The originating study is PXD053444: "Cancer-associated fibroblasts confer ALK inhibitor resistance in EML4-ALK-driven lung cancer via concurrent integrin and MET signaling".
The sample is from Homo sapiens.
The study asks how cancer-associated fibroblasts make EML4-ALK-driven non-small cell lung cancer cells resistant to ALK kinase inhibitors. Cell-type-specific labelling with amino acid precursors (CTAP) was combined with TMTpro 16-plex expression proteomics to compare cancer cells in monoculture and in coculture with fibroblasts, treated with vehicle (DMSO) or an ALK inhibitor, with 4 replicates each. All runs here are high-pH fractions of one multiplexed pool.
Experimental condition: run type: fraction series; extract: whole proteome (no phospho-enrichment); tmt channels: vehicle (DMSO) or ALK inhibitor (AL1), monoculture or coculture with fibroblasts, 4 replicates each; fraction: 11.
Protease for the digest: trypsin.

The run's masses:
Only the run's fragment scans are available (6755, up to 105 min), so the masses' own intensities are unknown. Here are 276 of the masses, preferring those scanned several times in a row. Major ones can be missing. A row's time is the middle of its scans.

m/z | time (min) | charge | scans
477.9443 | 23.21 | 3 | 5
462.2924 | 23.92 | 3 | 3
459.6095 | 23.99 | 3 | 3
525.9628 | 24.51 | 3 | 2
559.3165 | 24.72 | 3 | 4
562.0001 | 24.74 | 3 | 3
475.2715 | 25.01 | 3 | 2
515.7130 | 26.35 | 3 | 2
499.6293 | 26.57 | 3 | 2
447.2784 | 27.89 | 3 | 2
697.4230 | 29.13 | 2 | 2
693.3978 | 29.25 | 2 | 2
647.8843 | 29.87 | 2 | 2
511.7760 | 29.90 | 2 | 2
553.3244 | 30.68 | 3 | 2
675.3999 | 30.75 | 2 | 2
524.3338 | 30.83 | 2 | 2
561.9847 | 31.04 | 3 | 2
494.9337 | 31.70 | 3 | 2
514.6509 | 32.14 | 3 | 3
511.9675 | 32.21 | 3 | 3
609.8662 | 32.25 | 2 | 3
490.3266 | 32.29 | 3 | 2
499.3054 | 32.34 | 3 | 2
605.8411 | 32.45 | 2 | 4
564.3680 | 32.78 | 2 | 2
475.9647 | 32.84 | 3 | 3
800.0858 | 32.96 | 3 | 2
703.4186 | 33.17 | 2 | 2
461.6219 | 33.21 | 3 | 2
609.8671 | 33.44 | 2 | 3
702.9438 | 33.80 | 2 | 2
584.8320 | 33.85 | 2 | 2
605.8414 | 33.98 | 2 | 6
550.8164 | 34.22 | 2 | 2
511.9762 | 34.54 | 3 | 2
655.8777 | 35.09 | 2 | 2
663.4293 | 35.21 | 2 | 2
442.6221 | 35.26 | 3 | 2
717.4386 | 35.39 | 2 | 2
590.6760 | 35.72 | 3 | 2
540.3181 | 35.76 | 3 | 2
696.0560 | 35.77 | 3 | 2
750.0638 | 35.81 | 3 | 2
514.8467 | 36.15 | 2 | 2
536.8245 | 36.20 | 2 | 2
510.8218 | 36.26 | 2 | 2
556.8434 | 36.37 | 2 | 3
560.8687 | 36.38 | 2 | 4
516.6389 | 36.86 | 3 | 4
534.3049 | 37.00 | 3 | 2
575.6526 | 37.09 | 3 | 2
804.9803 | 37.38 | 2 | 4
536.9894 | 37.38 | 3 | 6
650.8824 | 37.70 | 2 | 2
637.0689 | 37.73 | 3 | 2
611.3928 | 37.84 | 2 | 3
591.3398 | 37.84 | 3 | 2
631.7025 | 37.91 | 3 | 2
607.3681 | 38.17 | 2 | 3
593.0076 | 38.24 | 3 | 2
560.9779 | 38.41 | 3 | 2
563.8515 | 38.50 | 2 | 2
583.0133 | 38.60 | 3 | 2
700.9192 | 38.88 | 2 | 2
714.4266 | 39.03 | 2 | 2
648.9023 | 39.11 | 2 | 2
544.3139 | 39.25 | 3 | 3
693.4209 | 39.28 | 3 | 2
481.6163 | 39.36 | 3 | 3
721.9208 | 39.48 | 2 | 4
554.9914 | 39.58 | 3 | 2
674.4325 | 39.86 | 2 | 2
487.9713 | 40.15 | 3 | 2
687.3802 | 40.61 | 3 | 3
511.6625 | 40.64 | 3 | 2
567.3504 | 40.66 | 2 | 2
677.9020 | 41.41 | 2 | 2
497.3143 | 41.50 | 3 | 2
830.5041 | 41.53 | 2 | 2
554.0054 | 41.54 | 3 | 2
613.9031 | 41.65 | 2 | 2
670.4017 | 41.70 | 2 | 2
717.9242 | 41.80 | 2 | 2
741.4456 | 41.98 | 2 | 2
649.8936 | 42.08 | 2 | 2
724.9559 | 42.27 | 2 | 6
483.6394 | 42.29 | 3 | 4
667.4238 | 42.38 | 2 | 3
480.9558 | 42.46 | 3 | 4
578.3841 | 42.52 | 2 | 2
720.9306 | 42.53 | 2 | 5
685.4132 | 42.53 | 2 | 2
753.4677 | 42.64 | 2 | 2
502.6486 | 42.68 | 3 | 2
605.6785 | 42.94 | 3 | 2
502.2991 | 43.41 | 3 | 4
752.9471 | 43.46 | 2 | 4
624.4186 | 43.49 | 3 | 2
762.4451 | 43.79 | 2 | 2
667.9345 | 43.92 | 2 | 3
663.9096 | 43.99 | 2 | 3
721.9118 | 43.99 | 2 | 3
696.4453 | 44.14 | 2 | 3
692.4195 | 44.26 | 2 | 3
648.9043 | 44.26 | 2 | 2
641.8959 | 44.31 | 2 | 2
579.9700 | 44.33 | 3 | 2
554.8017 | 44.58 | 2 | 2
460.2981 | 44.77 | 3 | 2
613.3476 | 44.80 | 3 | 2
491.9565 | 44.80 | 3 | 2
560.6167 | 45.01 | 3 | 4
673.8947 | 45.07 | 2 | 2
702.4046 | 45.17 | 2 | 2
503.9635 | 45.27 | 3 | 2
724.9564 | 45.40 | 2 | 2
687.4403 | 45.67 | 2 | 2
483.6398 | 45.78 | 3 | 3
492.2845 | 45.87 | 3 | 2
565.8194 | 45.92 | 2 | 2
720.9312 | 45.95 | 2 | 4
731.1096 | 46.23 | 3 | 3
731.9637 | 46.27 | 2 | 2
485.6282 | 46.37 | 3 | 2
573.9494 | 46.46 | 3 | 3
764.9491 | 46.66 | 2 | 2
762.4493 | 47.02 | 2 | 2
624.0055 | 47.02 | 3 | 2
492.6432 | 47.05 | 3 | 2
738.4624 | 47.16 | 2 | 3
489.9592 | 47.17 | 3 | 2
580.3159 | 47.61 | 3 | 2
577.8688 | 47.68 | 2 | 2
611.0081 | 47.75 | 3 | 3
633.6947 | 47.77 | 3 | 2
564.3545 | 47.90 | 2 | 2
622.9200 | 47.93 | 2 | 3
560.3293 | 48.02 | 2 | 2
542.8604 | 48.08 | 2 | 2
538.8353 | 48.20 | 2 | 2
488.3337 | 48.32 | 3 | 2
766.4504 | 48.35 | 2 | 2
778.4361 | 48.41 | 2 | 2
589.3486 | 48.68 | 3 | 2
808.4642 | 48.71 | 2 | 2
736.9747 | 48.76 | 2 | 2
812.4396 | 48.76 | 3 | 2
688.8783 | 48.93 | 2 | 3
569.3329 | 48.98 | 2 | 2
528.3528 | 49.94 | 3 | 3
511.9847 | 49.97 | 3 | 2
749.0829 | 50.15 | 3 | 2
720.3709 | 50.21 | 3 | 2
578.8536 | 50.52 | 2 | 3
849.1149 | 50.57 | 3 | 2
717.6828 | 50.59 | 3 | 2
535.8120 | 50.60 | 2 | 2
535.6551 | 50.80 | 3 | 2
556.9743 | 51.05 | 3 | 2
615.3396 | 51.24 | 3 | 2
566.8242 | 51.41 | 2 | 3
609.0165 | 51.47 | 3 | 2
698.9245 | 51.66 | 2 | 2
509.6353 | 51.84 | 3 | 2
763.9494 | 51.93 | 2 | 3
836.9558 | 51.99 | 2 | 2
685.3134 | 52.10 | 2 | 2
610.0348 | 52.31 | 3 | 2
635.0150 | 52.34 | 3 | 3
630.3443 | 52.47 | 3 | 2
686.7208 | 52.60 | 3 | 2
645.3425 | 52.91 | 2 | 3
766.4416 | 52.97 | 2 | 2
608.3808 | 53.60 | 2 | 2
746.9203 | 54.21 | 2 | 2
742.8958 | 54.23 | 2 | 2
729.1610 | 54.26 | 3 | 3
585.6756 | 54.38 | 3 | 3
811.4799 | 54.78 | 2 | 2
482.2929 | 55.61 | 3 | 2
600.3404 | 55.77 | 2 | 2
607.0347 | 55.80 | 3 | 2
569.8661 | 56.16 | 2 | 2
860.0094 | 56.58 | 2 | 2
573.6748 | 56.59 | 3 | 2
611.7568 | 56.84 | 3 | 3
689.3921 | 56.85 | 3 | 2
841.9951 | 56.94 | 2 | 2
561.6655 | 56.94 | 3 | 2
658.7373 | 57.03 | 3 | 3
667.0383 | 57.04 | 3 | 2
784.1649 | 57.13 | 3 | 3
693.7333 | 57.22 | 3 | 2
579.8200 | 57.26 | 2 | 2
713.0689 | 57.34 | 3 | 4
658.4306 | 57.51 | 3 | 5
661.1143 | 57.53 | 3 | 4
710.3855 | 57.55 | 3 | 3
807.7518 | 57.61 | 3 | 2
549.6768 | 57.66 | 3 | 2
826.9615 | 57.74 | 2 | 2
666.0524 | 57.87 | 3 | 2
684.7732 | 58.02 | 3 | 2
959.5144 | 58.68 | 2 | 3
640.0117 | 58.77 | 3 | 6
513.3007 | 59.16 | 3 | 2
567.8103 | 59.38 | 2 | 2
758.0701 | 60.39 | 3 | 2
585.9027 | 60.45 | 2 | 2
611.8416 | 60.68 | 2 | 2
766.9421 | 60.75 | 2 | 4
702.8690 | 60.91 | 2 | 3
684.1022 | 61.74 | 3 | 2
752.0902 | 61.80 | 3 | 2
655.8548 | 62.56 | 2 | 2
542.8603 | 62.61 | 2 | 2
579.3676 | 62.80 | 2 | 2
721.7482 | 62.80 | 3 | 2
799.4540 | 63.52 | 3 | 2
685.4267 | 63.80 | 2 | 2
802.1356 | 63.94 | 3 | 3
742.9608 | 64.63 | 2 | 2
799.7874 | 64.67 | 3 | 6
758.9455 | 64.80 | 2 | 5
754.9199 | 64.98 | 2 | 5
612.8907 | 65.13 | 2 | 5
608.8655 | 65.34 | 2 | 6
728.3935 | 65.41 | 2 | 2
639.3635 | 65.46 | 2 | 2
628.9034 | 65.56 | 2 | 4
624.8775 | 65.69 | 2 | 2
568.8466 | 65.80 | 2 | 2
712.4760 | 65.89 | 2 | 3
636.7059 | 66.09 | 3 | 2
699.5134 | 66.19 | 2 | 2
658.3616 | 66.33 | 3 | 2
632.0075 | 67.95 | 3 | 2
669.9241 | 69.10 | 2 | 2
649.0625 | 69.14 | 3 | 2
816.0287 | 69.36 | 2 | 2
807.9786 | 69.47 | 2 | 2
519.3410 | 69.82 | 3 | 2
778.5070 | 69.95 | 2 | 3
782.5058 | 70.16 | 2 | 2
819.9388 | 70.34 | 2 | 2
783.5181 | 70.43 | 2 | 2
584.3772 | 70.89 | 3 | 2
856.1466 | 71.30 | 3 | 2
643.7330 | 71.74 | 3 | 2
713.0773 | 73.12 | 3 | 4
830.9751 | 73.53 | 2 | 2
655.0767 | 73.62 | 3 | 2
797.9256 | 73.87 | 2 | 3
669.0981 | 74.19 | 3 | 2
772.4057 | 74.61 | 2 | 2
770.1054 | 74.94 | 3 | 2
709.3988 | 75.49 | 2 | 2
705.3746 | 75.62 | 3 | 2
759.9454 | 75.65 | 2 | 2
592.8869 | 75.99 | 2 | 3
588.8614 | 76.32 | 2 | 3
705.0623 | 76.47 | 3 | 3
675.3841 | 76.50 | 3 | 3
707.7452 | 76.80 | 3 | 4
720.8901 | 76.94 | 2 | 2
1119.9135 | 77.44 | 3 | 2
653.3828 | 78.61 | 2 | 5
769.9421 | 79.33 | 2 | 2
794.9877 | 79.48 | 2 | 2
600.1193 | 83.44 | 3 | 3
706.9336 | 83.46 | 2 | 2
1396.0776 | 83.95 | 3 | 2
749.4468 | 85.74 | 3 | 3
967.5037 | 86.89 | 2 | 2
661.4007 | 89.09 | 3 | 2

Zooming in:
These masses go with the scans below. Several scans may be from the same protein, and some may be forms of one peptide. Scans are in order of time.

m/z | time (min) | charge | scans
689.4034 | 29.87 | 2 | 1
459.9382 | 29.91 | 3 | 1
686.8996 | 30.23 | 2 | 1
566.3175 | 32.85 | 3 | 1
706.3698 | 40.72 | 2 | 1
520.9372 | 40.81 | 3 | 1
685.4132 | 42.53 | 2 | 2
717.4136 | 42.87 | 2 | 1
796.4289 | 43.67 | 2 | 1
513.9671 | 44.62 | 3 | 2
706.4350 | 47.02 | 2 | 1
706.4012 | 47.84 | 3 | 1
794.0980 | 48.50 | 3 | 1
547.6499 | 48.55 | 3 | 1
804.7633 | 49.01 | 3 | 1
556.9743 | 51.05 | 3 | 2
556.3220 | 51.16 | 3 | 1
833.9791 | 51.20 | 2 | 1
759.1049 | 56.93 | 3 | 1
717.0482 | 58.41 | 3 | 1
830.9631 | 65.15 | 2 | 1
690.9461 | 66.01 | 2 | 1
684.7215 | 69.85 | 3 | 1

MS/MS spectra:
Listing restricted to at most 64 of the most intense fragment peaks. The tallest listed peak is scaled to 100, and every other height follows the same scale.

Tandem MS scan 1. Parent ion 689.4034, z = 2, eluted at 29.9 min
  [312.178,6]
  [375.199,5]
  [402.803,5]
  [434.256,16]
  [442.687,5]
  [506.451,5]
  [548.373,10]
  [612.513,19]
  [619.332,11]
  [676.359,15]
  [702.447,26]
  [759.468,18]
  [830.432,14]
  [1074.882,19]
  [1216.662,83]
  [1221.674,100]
Suggested sequence: (+304.21)-EGQGPGPK(+304.21) (0.99)
Explained peaks:
702.447 → y4
759.468 → y5
434.256 → b1
676.359 → b4
830.432 → b6
619.332 → b3
548.373 → y2

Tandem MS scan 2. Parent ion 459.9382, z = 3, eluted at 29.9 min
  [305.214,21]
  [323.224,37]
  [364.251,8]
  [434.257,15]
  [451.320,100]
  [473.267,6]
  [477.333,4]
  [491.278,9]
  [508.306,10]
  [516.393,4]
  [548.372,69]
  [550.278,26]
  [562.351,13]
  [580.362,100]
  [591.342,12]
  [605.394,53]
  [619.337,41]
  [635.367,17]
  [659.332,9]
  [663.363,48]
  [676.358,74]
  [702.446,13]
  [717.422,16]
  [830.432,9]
The same neutral mass as scan 1, at another charge and at about the same time. Recurring here: that scan's b1, b3, b4, b6, y2 and y4.
Suggested sequence: (+304.21)-EGQGPGPK(+304.21) (0.99)
Explained peaks:
451.320 → y1
676.358 → b4
548.372 → y2
605.394 → y3
619.337 → b3
305.214 → intact tag
434.257 → b1
702.446 → y4
591.342 → a3
830.432 → b6
491.278 → b2
659.332 → b4-NH3
473.267 → b2-H2O

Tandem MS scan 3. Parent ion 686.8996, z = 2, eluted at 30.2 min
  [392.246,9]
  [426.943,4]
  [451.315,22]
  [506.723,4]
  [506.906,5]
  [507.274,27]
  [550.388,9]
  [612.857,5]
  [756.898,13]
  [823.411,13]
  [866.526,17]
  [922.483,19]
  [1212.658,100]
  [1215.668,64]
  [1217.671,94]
Suggested sequence: (+304.21)-SDTSQVK(+304.21) (0.99)
Explained peaks:
507.274 → b2
451.315 → y1
922.483 → b6
866.526 → y5
823.411 → b5
392.246 → b1
550.388 → y2

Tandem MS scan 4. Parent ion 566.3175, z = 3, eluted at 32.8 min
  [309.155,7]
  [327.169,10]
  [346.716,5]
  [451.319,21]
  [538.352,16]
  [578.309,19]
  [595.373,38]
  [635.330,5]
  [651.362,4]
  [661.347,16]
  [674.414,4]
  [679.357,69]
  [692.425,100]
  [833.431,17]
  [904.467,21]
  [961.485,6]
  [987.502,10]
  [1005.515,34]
Suggested sequence: (+304.21)-GSETPGATPGSK(+304.21) (0.99)
Explained peaks:
692.425 → y4
679.357 → b4
595.373 → y3
1005.515 → b8
904.467 → b7
451.319 → y1
578.309 → b3
833.431 → b6
661.347 → b4-H2O
538.352 → y2
987.502 → b8-H2O
346.716 → y4++
674.414 → y4-H2O
651.362 → a4

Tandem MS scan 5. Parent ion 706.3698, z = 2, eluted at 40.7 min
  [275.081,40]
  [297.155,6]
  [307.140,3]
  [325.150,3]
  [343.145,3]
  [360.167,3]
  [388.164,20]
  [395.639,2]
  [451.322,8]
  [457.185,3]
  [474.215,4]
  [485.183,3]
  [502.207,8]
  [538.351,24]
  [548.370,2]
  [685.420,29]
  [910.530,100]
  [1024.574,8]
Suggested sequence: NC(+57.02)LNPQFSK(+304.21) (0.99)
Explained peaks:
910.530 → y5
275.081 → b2
685.420 → y3
538.351 → y2
388.164 → b3
502.207 → b4
451.322 → y1
1024.574 → y6
474.215 → a4
485.183 → b4-NH3
360.167 → a3

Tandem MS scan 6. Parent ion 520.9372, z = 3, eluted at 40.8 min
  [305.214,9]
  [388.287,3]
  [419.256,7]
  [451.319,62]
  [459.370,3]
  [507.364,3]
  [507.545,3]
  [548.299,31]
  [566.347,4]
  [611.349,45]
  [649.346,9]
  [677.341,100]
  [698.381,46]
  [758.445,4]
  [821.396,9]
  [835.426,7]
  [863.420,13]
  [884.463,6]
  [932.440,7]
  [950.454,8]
Suggested sequence: (+304.21)-NEEWSC(+57.02)K(+304.21) (0.99)
Explained peaks:
677.341 → b3
451.319 → y1
698.381 → y3
611.349 → y2
548.299 → b2
863.420 → b4
649.346 → a3
305.214 → intact tag
950.454 → b5
835.426 → a4
419.256 → b1
932.440 → b5-H2O
884.463 → y4

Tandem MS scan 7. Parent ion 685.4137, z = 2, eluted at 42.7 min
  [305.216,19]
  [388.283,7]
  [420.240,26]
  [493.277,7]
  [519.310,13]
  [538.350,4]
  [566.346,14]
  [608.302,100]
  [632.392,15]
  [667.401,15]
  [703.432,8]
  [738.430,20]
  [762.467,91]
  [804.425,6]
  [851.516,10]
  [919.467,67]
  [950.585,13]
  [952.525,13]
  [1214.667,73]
Suggested sequence: (+304.21)-DVIATDK(+304.21) (0.99)
Explained peaks:
420.240 → b1
738.430 → y4
305.216 → intact tag
667.401 → y3
632.392 → b3
566.346 → y2
950.585 → y6
519.310 → b2
851.516 → y5
703.432 → b4

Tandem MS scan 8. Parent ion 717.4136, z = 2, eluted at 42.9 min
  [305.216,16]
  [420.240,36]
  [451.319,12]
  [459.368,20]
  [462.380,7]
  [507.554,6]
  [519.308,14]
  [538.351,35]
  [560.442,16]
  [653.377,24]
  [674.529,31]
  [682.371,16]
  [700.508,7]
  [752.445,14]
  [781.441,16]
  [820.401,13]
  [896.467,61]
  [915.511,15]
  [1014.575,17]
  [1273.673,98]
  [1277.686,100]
Suggested sequence: (+304.21)-DVYVDSK(+304.21) (0.99)
Explained peaks:
896.467 → b5
420.240 → b1
538.351 → y2
653.377 → y3
1014.575 → y6
781.441 → b4
305.216 → intact tag
682.371 → b3
915.511 → y5
752.445 → y4
519.308 → b2
451.319 → y1

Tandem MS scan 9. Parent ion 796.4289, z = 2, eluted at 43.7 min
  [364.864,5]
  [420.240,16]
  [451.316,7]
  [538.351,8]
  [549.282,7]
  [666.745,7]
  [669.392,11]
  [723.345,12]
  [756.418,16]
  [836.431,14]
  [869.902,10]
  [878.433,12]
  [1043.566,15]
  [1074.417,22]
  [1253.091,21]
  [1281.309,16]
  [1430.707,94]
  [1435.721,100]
Suggested sequence: (+304.21)-DESSLSMSK(+304.21) (0.99)
Explained peaks:
420.240 → b1
756.418 → y4
1043.566 → y7
836.431 → b5
723.345 → b4
669.392 → y3
538.351 → y2
451.316 → y1
549.282 → b2

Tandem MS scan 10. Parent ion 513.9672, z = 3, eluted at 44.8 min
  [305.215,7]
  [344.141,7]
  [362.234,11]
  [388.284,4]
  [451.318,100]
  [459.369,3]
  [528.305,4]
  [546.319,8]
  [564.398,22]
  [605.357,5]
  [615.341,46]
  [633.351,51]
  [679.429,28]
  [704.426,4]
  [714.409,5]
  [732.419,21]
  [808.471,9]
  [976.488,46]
Suggested sequence: (+304.21)-GPSSVEDIK(+304.21) (0.99)
Explained peaks:
451.318 → y1
633.351 → b4
615.341 → b4-H2O
976.488 → b7
679.429 → y3
564.398 → y2
732.419 → b5
362.234 → b1
808.471 → y4
546.319 → b3
305.215 → intact tag
605.357 → a4
714.409 → b5-H2O
704.426 → a5
528.305 → b3-H2O

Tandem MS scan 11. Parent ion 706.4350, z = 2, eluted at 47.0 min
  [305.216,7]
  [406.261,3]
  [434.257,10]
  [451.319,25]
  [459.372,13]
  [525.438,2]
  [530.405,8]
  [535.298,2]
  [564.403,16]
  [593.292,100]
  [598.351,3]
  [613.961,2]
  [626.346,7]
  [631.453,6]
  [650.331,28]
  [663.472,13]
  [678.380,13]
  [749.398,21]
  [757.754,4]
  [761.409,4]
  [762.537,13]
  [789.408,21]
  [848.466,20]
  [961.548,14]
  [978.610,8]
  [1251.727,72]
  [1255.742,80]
Suggested sequence: (+304.21)-ETDVVLK(+304.21) (0.99)
Explained peaks:
650.331 → b3
451.319 → y1
749.398 → b4
848.466 → b5
564.403 → y2
961.548 → b6
663.472 → y3
762.537 → y4
434.257 → b1
978.610 → y6
406.261 → a1
535.298 → b2

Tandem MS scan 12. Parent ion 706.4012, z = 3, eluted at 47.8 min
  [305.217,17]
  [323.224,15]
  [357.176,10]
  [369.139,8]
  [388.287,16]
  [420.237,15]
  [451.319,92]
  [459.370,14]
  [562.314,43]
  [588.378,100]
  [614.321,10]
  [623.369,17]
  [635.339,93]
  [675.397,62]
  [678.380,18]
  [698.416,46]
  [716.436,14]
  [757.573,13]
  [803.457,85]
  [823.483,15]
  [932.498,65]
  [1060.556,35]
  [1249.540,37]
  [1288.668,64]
Suggested sequence: (+304.21)-QELQEQLDLQHK(+304.21) (0.99)
Explained peaks:
588.378 → y2
451.319 → y1
803.457 → b4
932.498 → b5
1288.668 → b8
675.397 → b3
562.314 → b2
1060.556 → b6
716.436 → y3
357.176 → int. QLD

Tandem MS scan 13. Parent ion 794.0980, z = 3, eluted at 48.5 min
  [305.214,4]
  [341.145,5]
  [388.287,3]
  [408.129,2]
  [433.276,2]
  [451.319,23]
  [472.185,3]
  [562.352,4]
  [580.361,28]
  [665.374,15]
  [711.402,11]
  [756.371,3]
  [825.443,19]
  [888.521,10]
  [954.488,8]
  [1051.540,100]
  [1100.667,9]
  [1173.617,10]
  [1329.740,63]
Suggested sequence: (+304.21)-QRVAEVLNDPENMEK(+304.21) (0.99)
Explained peaks:
1051.540 → y6
1329.740 → b9
580.361 → y2
451.319 → y1
825.443 → y4
665.374 → b9++
711.402 → y3
888.521 → b5
1100.667 → b7
954.488 → y5
341.145 → int. PEN
562.352 → y2-H2O
305.214 → intact tag
472.185 → int. PENM
433.276 → b1

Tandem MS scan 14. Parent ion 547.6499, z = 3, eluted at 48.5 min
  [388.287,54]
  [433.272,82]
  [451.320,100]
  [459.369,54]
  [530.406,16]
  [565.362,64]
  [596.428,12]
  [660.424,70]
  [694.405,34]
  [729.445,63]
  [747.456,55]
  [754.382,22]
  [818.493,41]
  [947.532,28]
Suggested sequence: (+304.21)-ELLSAEENK(+304.21) (0.99)
Explained peaks:
451.320 → y1
660.424 → b3
565.362 → y2
729.445 → b4-H2O
747.456 → b4
818.493 → b5
694.405 → y3
947.532 → b6

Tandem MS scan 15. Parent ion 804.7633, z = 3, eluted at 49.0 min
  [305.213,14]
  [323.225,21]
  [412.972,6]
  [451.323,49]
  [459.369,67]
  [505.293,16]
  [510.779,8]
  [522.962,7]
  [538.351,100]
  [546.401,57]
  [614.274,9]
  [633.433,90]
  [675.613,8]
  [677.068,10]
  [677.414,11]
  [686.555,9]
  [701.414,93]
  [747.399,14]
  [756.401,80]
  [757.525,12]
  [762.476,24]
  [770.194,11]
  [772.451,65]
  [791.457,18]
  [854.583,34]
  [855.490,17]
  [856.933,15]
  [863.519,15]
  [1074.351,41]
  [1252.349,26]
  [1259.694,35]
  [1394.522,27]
Suggested sequence: (+304.21)-AEVRGAEIEYAM(+15.99)AYSK(+304.21) (0.90)
Explained peaks:
538.351 → y2
701.414 → y3
772.451 → y4
451.323 → y1
1259.694 → b9
855.490 → y5-CH4SO
505.293 → b2
305.213 → intact tag
747.399 → b11++

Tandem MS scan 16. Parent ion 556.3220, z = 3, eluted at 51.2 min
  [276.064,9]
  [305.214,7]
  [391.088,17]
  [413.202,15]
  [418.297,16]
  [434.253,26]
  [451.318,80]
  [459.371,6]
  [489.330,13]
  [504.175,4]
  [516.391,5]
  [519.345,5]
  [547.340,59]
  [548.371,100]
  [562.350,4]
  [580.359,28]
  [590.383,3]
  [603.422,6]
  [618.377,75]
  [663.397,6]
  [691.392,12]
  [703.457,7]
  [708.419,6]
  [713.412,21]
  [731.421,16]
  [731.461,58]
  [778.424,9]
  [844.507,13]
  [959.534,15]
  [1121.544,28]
Suggested sequence: (+304.21)-EIPSLDQEK(+304.21) (0.99)
Explained peaks:
451.318 → y1
547.340 → b2
580.359 → y2
434.253 → b1
713.412 → b4-H2O
731.421 → b4
959.534 → b6
413.202 → int. PSLD
844.507 → b5
691.392 → y3-NH3
305.214 → intact tag
708.419 → y3
519.345 → a2
562.350 → y2-H2O
Likely co-fragmented peptide: (+304.21)-IAELC(+57.02)DDPK(+304.21) (3+), giving b2 489.330, y2 548.371, b3 618.377, y3 663.397, b4 731.461, y4 778.424, b7 1121.544

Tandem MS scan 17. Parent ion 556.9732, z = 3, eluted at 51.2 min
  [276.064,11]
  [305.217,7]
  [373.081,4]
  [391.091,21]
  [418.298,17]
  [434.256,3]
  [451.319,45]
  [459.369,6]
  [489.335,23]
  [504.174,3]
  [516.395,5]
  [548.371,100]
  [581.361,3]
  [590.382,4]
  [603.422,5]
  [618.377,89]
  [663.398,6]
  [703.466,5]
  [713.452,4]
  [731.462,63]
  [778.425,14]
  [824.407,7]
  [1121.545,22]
Suggested sequence: (+304.21)-IAELC(+57.02)DDPK(+304.21) (0.99)
Explained peaks:
548.371 → y2
618.377 → b3
731.462 → b4
451.319 → y1
489.335 → b2
1121.545 → b7
391.091 → int. C(+57.02)DD
418.298 → b1
778.425 → y4
276.064 → int. C(+57.02)D
663.398 → y3
703.466 → a4
713.452 → b4-H2O
590.382 → a3
504.174 → int. LC(+57.02)DD

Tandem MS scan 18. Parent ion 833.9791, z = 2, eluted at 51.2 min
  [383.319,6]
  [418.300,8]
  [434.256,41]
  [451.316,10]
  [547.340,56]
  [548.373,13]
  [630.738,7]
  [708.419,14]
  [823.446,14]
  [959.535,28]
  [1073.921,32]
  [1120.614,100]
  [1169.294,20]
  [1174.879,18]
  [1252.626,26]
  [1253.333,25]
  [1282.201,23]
Same neutral mass as scan 16, in a different charge state and at about the same time. Shared peaks include that scan's b1, b2, b6, y1 and y3.
Suggested sequence: (+304.21)-EIPSLDQEK(+304.21) (0.99)
Explained peaks:
1120.614 → y7
547.340 → b2
434.256 → b1
959.535 → b6
708.419 → y3
823.446 → y4
451.316 → y1

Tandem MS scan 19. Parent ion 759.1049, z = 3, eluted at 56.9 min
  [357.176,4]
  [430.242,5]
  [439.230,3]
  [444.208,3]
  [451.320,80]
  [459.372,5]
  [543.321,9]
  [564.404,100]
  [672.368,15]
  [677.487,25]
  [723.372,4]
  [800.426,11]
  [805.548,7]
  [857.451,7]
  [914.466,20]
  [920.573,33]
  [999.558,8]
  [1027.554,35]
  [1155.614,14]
Suggested sequence: SRSVIEQGGIQTVDQLIK(+304.21) (0.99)
Explained peaks:
564.404 → y2
451.320 → y1
1027.554 → b10
920.573 → y5
677.487 → y3
914.466 → b9
672.368 → b6
1155.614 → b11
800.426 → b7
543.321 → b5
999.558 → a10
857.451 → b8
805.548 → y4
430.242 → b4
357.176 → int. DQL
444.208 → int. QTVD

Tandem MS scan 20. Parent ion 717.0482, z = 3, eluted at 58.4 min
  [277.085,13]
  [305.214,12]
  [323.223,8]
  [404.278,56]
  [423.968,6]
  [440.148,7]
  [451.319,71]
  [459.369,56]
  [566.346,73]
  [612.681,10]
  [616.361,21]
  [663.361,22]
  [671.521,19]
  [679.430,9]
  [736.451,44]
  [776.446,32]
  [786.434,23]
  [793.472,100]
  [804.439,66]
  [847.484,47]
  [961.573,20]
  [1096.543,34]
Suggested sequence: (+304.21)-VPDSTYEM(+15.99)IGGLDK(+304.21) (0.99)
Explained peaks:
793.472 → y5
566.346 → y2
451.319 → y1
804.439 → b5
404.278 → b1
736.451 → y4
1096.543 → b7
776.446 → y5-NH3
786.434 → b5-H2O
616.361 → b3
277.085 → int. EM(+15.99)
305.214 → intact tag
679.430 → y3
440.148 → int. YEM(+15.99)

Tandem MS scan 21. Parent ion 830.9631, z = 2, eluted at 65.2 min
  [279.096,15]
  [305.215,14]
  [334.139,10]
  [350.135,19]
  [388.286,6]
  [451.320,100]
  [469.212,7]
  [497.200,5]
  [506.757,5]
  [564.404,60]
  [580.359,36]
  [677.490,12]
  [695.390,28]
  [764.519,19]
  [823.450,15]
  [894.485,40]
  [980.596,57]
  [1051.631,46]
Suggested sequence: YDAFLASESLIK(+304.21) (0.99)
Explained peaks:
451.320 → y1
564.404 → y2
980.596 → y6
1051.631 → y7
350.135 → b3
764.519 → y4
279.096 → b2
305.215 → intact tag
677.490 → y3
334.139 → int. DAF
497.200 → b4

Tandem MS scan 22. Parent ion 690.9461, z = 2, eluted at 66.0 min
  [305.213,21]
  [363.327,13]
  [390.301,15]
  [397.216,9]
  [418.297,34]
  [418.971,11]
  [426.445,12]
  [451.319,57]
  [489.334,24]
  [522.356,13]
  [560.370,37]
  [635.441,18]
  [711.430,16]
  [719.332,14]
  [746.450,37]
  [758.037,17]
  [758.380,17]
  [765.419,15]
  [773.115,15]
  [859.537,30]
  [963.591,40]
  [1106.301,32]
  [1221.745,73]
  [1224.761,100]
Suggested sequence: (+304.21)-LAAWLAK(+304.21) (0.99)
Explained peaks:
451.319 → y1
963.591 → y6
746.450 → b4
560.370 → b3
418.297 → b1
859.537 → b5
489.334 → b2
305.213 → intact tag
635.441 → y3
390.301 → a1
522.356 → y2

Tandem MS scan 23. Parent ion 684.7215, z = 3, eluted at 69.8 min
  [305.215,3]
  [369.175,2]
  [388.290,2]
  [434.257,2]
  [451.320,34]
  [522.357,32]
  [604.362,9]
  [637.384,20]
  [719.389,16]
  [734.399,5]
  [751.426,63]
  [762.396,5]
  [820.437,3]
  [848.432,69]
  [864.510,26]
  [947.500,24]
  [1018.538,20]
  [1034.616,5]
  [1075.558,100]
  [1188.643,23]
Suggested sequence: (+304.21)-EGLDEVAGIINDAK(+304.21) (0.99)
Explained peaks:
1075.558 → b8
848.432 → b5
751.426 → y4
451.320 → y1
522.357 → y2
864.510 → y5
947.500 → b6
1188.643 → b9
1018.538 → b7
637.384 → y3
719.389 → b4
604.362 → b3
734.399 → y4-NH3
1034.616 → y7
820.437 → a5
305.215 → intact tag
434.257 → b1

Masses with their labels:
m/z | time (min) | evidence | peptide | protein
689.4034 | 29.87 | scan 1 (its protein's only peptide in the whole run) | (+304.21)-EGQGPGPK(+304.21) | PCOLCE (rests on one peptide)
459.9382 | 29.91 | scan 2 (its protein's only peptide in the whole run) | (+304.21)-EGQGPGPK(+304.21) | PCOLCE (rests on one peptide)
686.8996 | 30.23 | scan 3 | (+304.21)-SDTSQVK(+304.21) | IGF2R
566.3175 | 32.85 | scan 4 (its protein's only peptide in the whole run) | (+304.21)-GSETPGATPGSK(+304.21) | SF3B1 (rests on one peptide)
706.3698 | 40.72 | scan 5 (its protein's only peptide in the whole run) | NC(+57.02)LNPQFSK(+304.21) | CPNE3 (rests on one peptide)
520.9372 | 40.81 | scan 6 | (+304.21)-NEEWSC(+57.02)K(+304.21) | OSBPL8
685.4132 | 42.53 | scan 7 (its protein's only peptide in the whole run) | (+304.21)-DVIATDK(+304.21) | MDH1 (rests on one peptide)
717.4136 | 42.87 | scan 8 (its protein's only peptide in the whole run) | (+304.21)-DVYVDSK(+304.21) | NDUFAF4 (rests on one peptide)
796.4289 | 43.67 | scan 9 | (+304.21)-DESSLSMSK(+304.21) | OSBPL8
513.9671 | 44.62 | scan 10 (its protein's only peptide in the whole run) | (+304.21)-GPSSVEDIK(+304.21) | NPM1 (rests on one peptide)
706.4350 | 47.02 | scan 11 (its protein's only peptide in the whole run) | (+304.21)-ETDVVLK(+304.21) | AKAP12 (rests on one peptide)
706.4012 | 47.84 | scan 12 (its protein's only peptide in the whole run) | (+304.21)-QELQEQLDLQHK(+304.21) | MAD1L1 (rests on one peptide)
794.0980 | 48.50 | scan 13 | (+304.21)-QRVAEVLNDPENMEK(+304.21) | KLC1
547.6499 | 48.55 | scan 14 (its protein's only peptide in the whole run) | (+304.21)-ELLSAEENK(+304.21) | SLTM (rests on one peptide)
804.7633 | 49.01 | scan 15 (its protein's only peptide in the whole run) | (+304.21)-AEVRGAEIEYAM(+15.99)AYSK(+304.21) | MYDGF (rests on one peptide)
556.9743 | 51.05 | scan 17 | (+304.21)-IAELC(+57.02)DDPK(+304.21) | VCL
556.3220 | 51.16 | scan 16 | (+304.21)-EIPSLDQEK(+304.21) | LTBP1
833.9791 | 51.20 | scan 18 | (+304.21)-EIPSLDQEK(+304.21) | LTBP1
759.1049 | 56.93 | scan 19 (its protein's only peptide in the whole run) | SRSVIEQGGIQTVDQLIK(+304.21) | PDCD6IP (rests on one peptide)
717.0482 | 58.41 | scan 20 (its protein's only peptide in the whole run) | (+304.21)-VPDSTYEM(+15.99)IGGLDK(+304.21) | PSMC5 (rests on one peptide)
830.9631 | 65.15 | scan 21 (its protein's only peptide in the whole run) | YDAFLASESLIK(+304.21) | RPL10A (rests on one peptide)
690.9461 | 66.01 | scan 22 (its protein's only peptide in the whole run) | (+304.21)-LAAWLAK(+304.21) | CTSF (rests on one peptide)
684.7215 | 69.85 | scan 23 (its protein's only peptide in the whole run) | (+304.21)-EGLDEVAGIINDAK(+304.21) | CKAP5 (rests on one peptide)

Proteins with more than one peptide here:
- Scans 6 and 9: 2 peptides of Oxysterol-binding protein-related protein 8 (OSBPL8, Q9BZF1). These scans cover residues 86-94 and 724-730 of its 889 residues.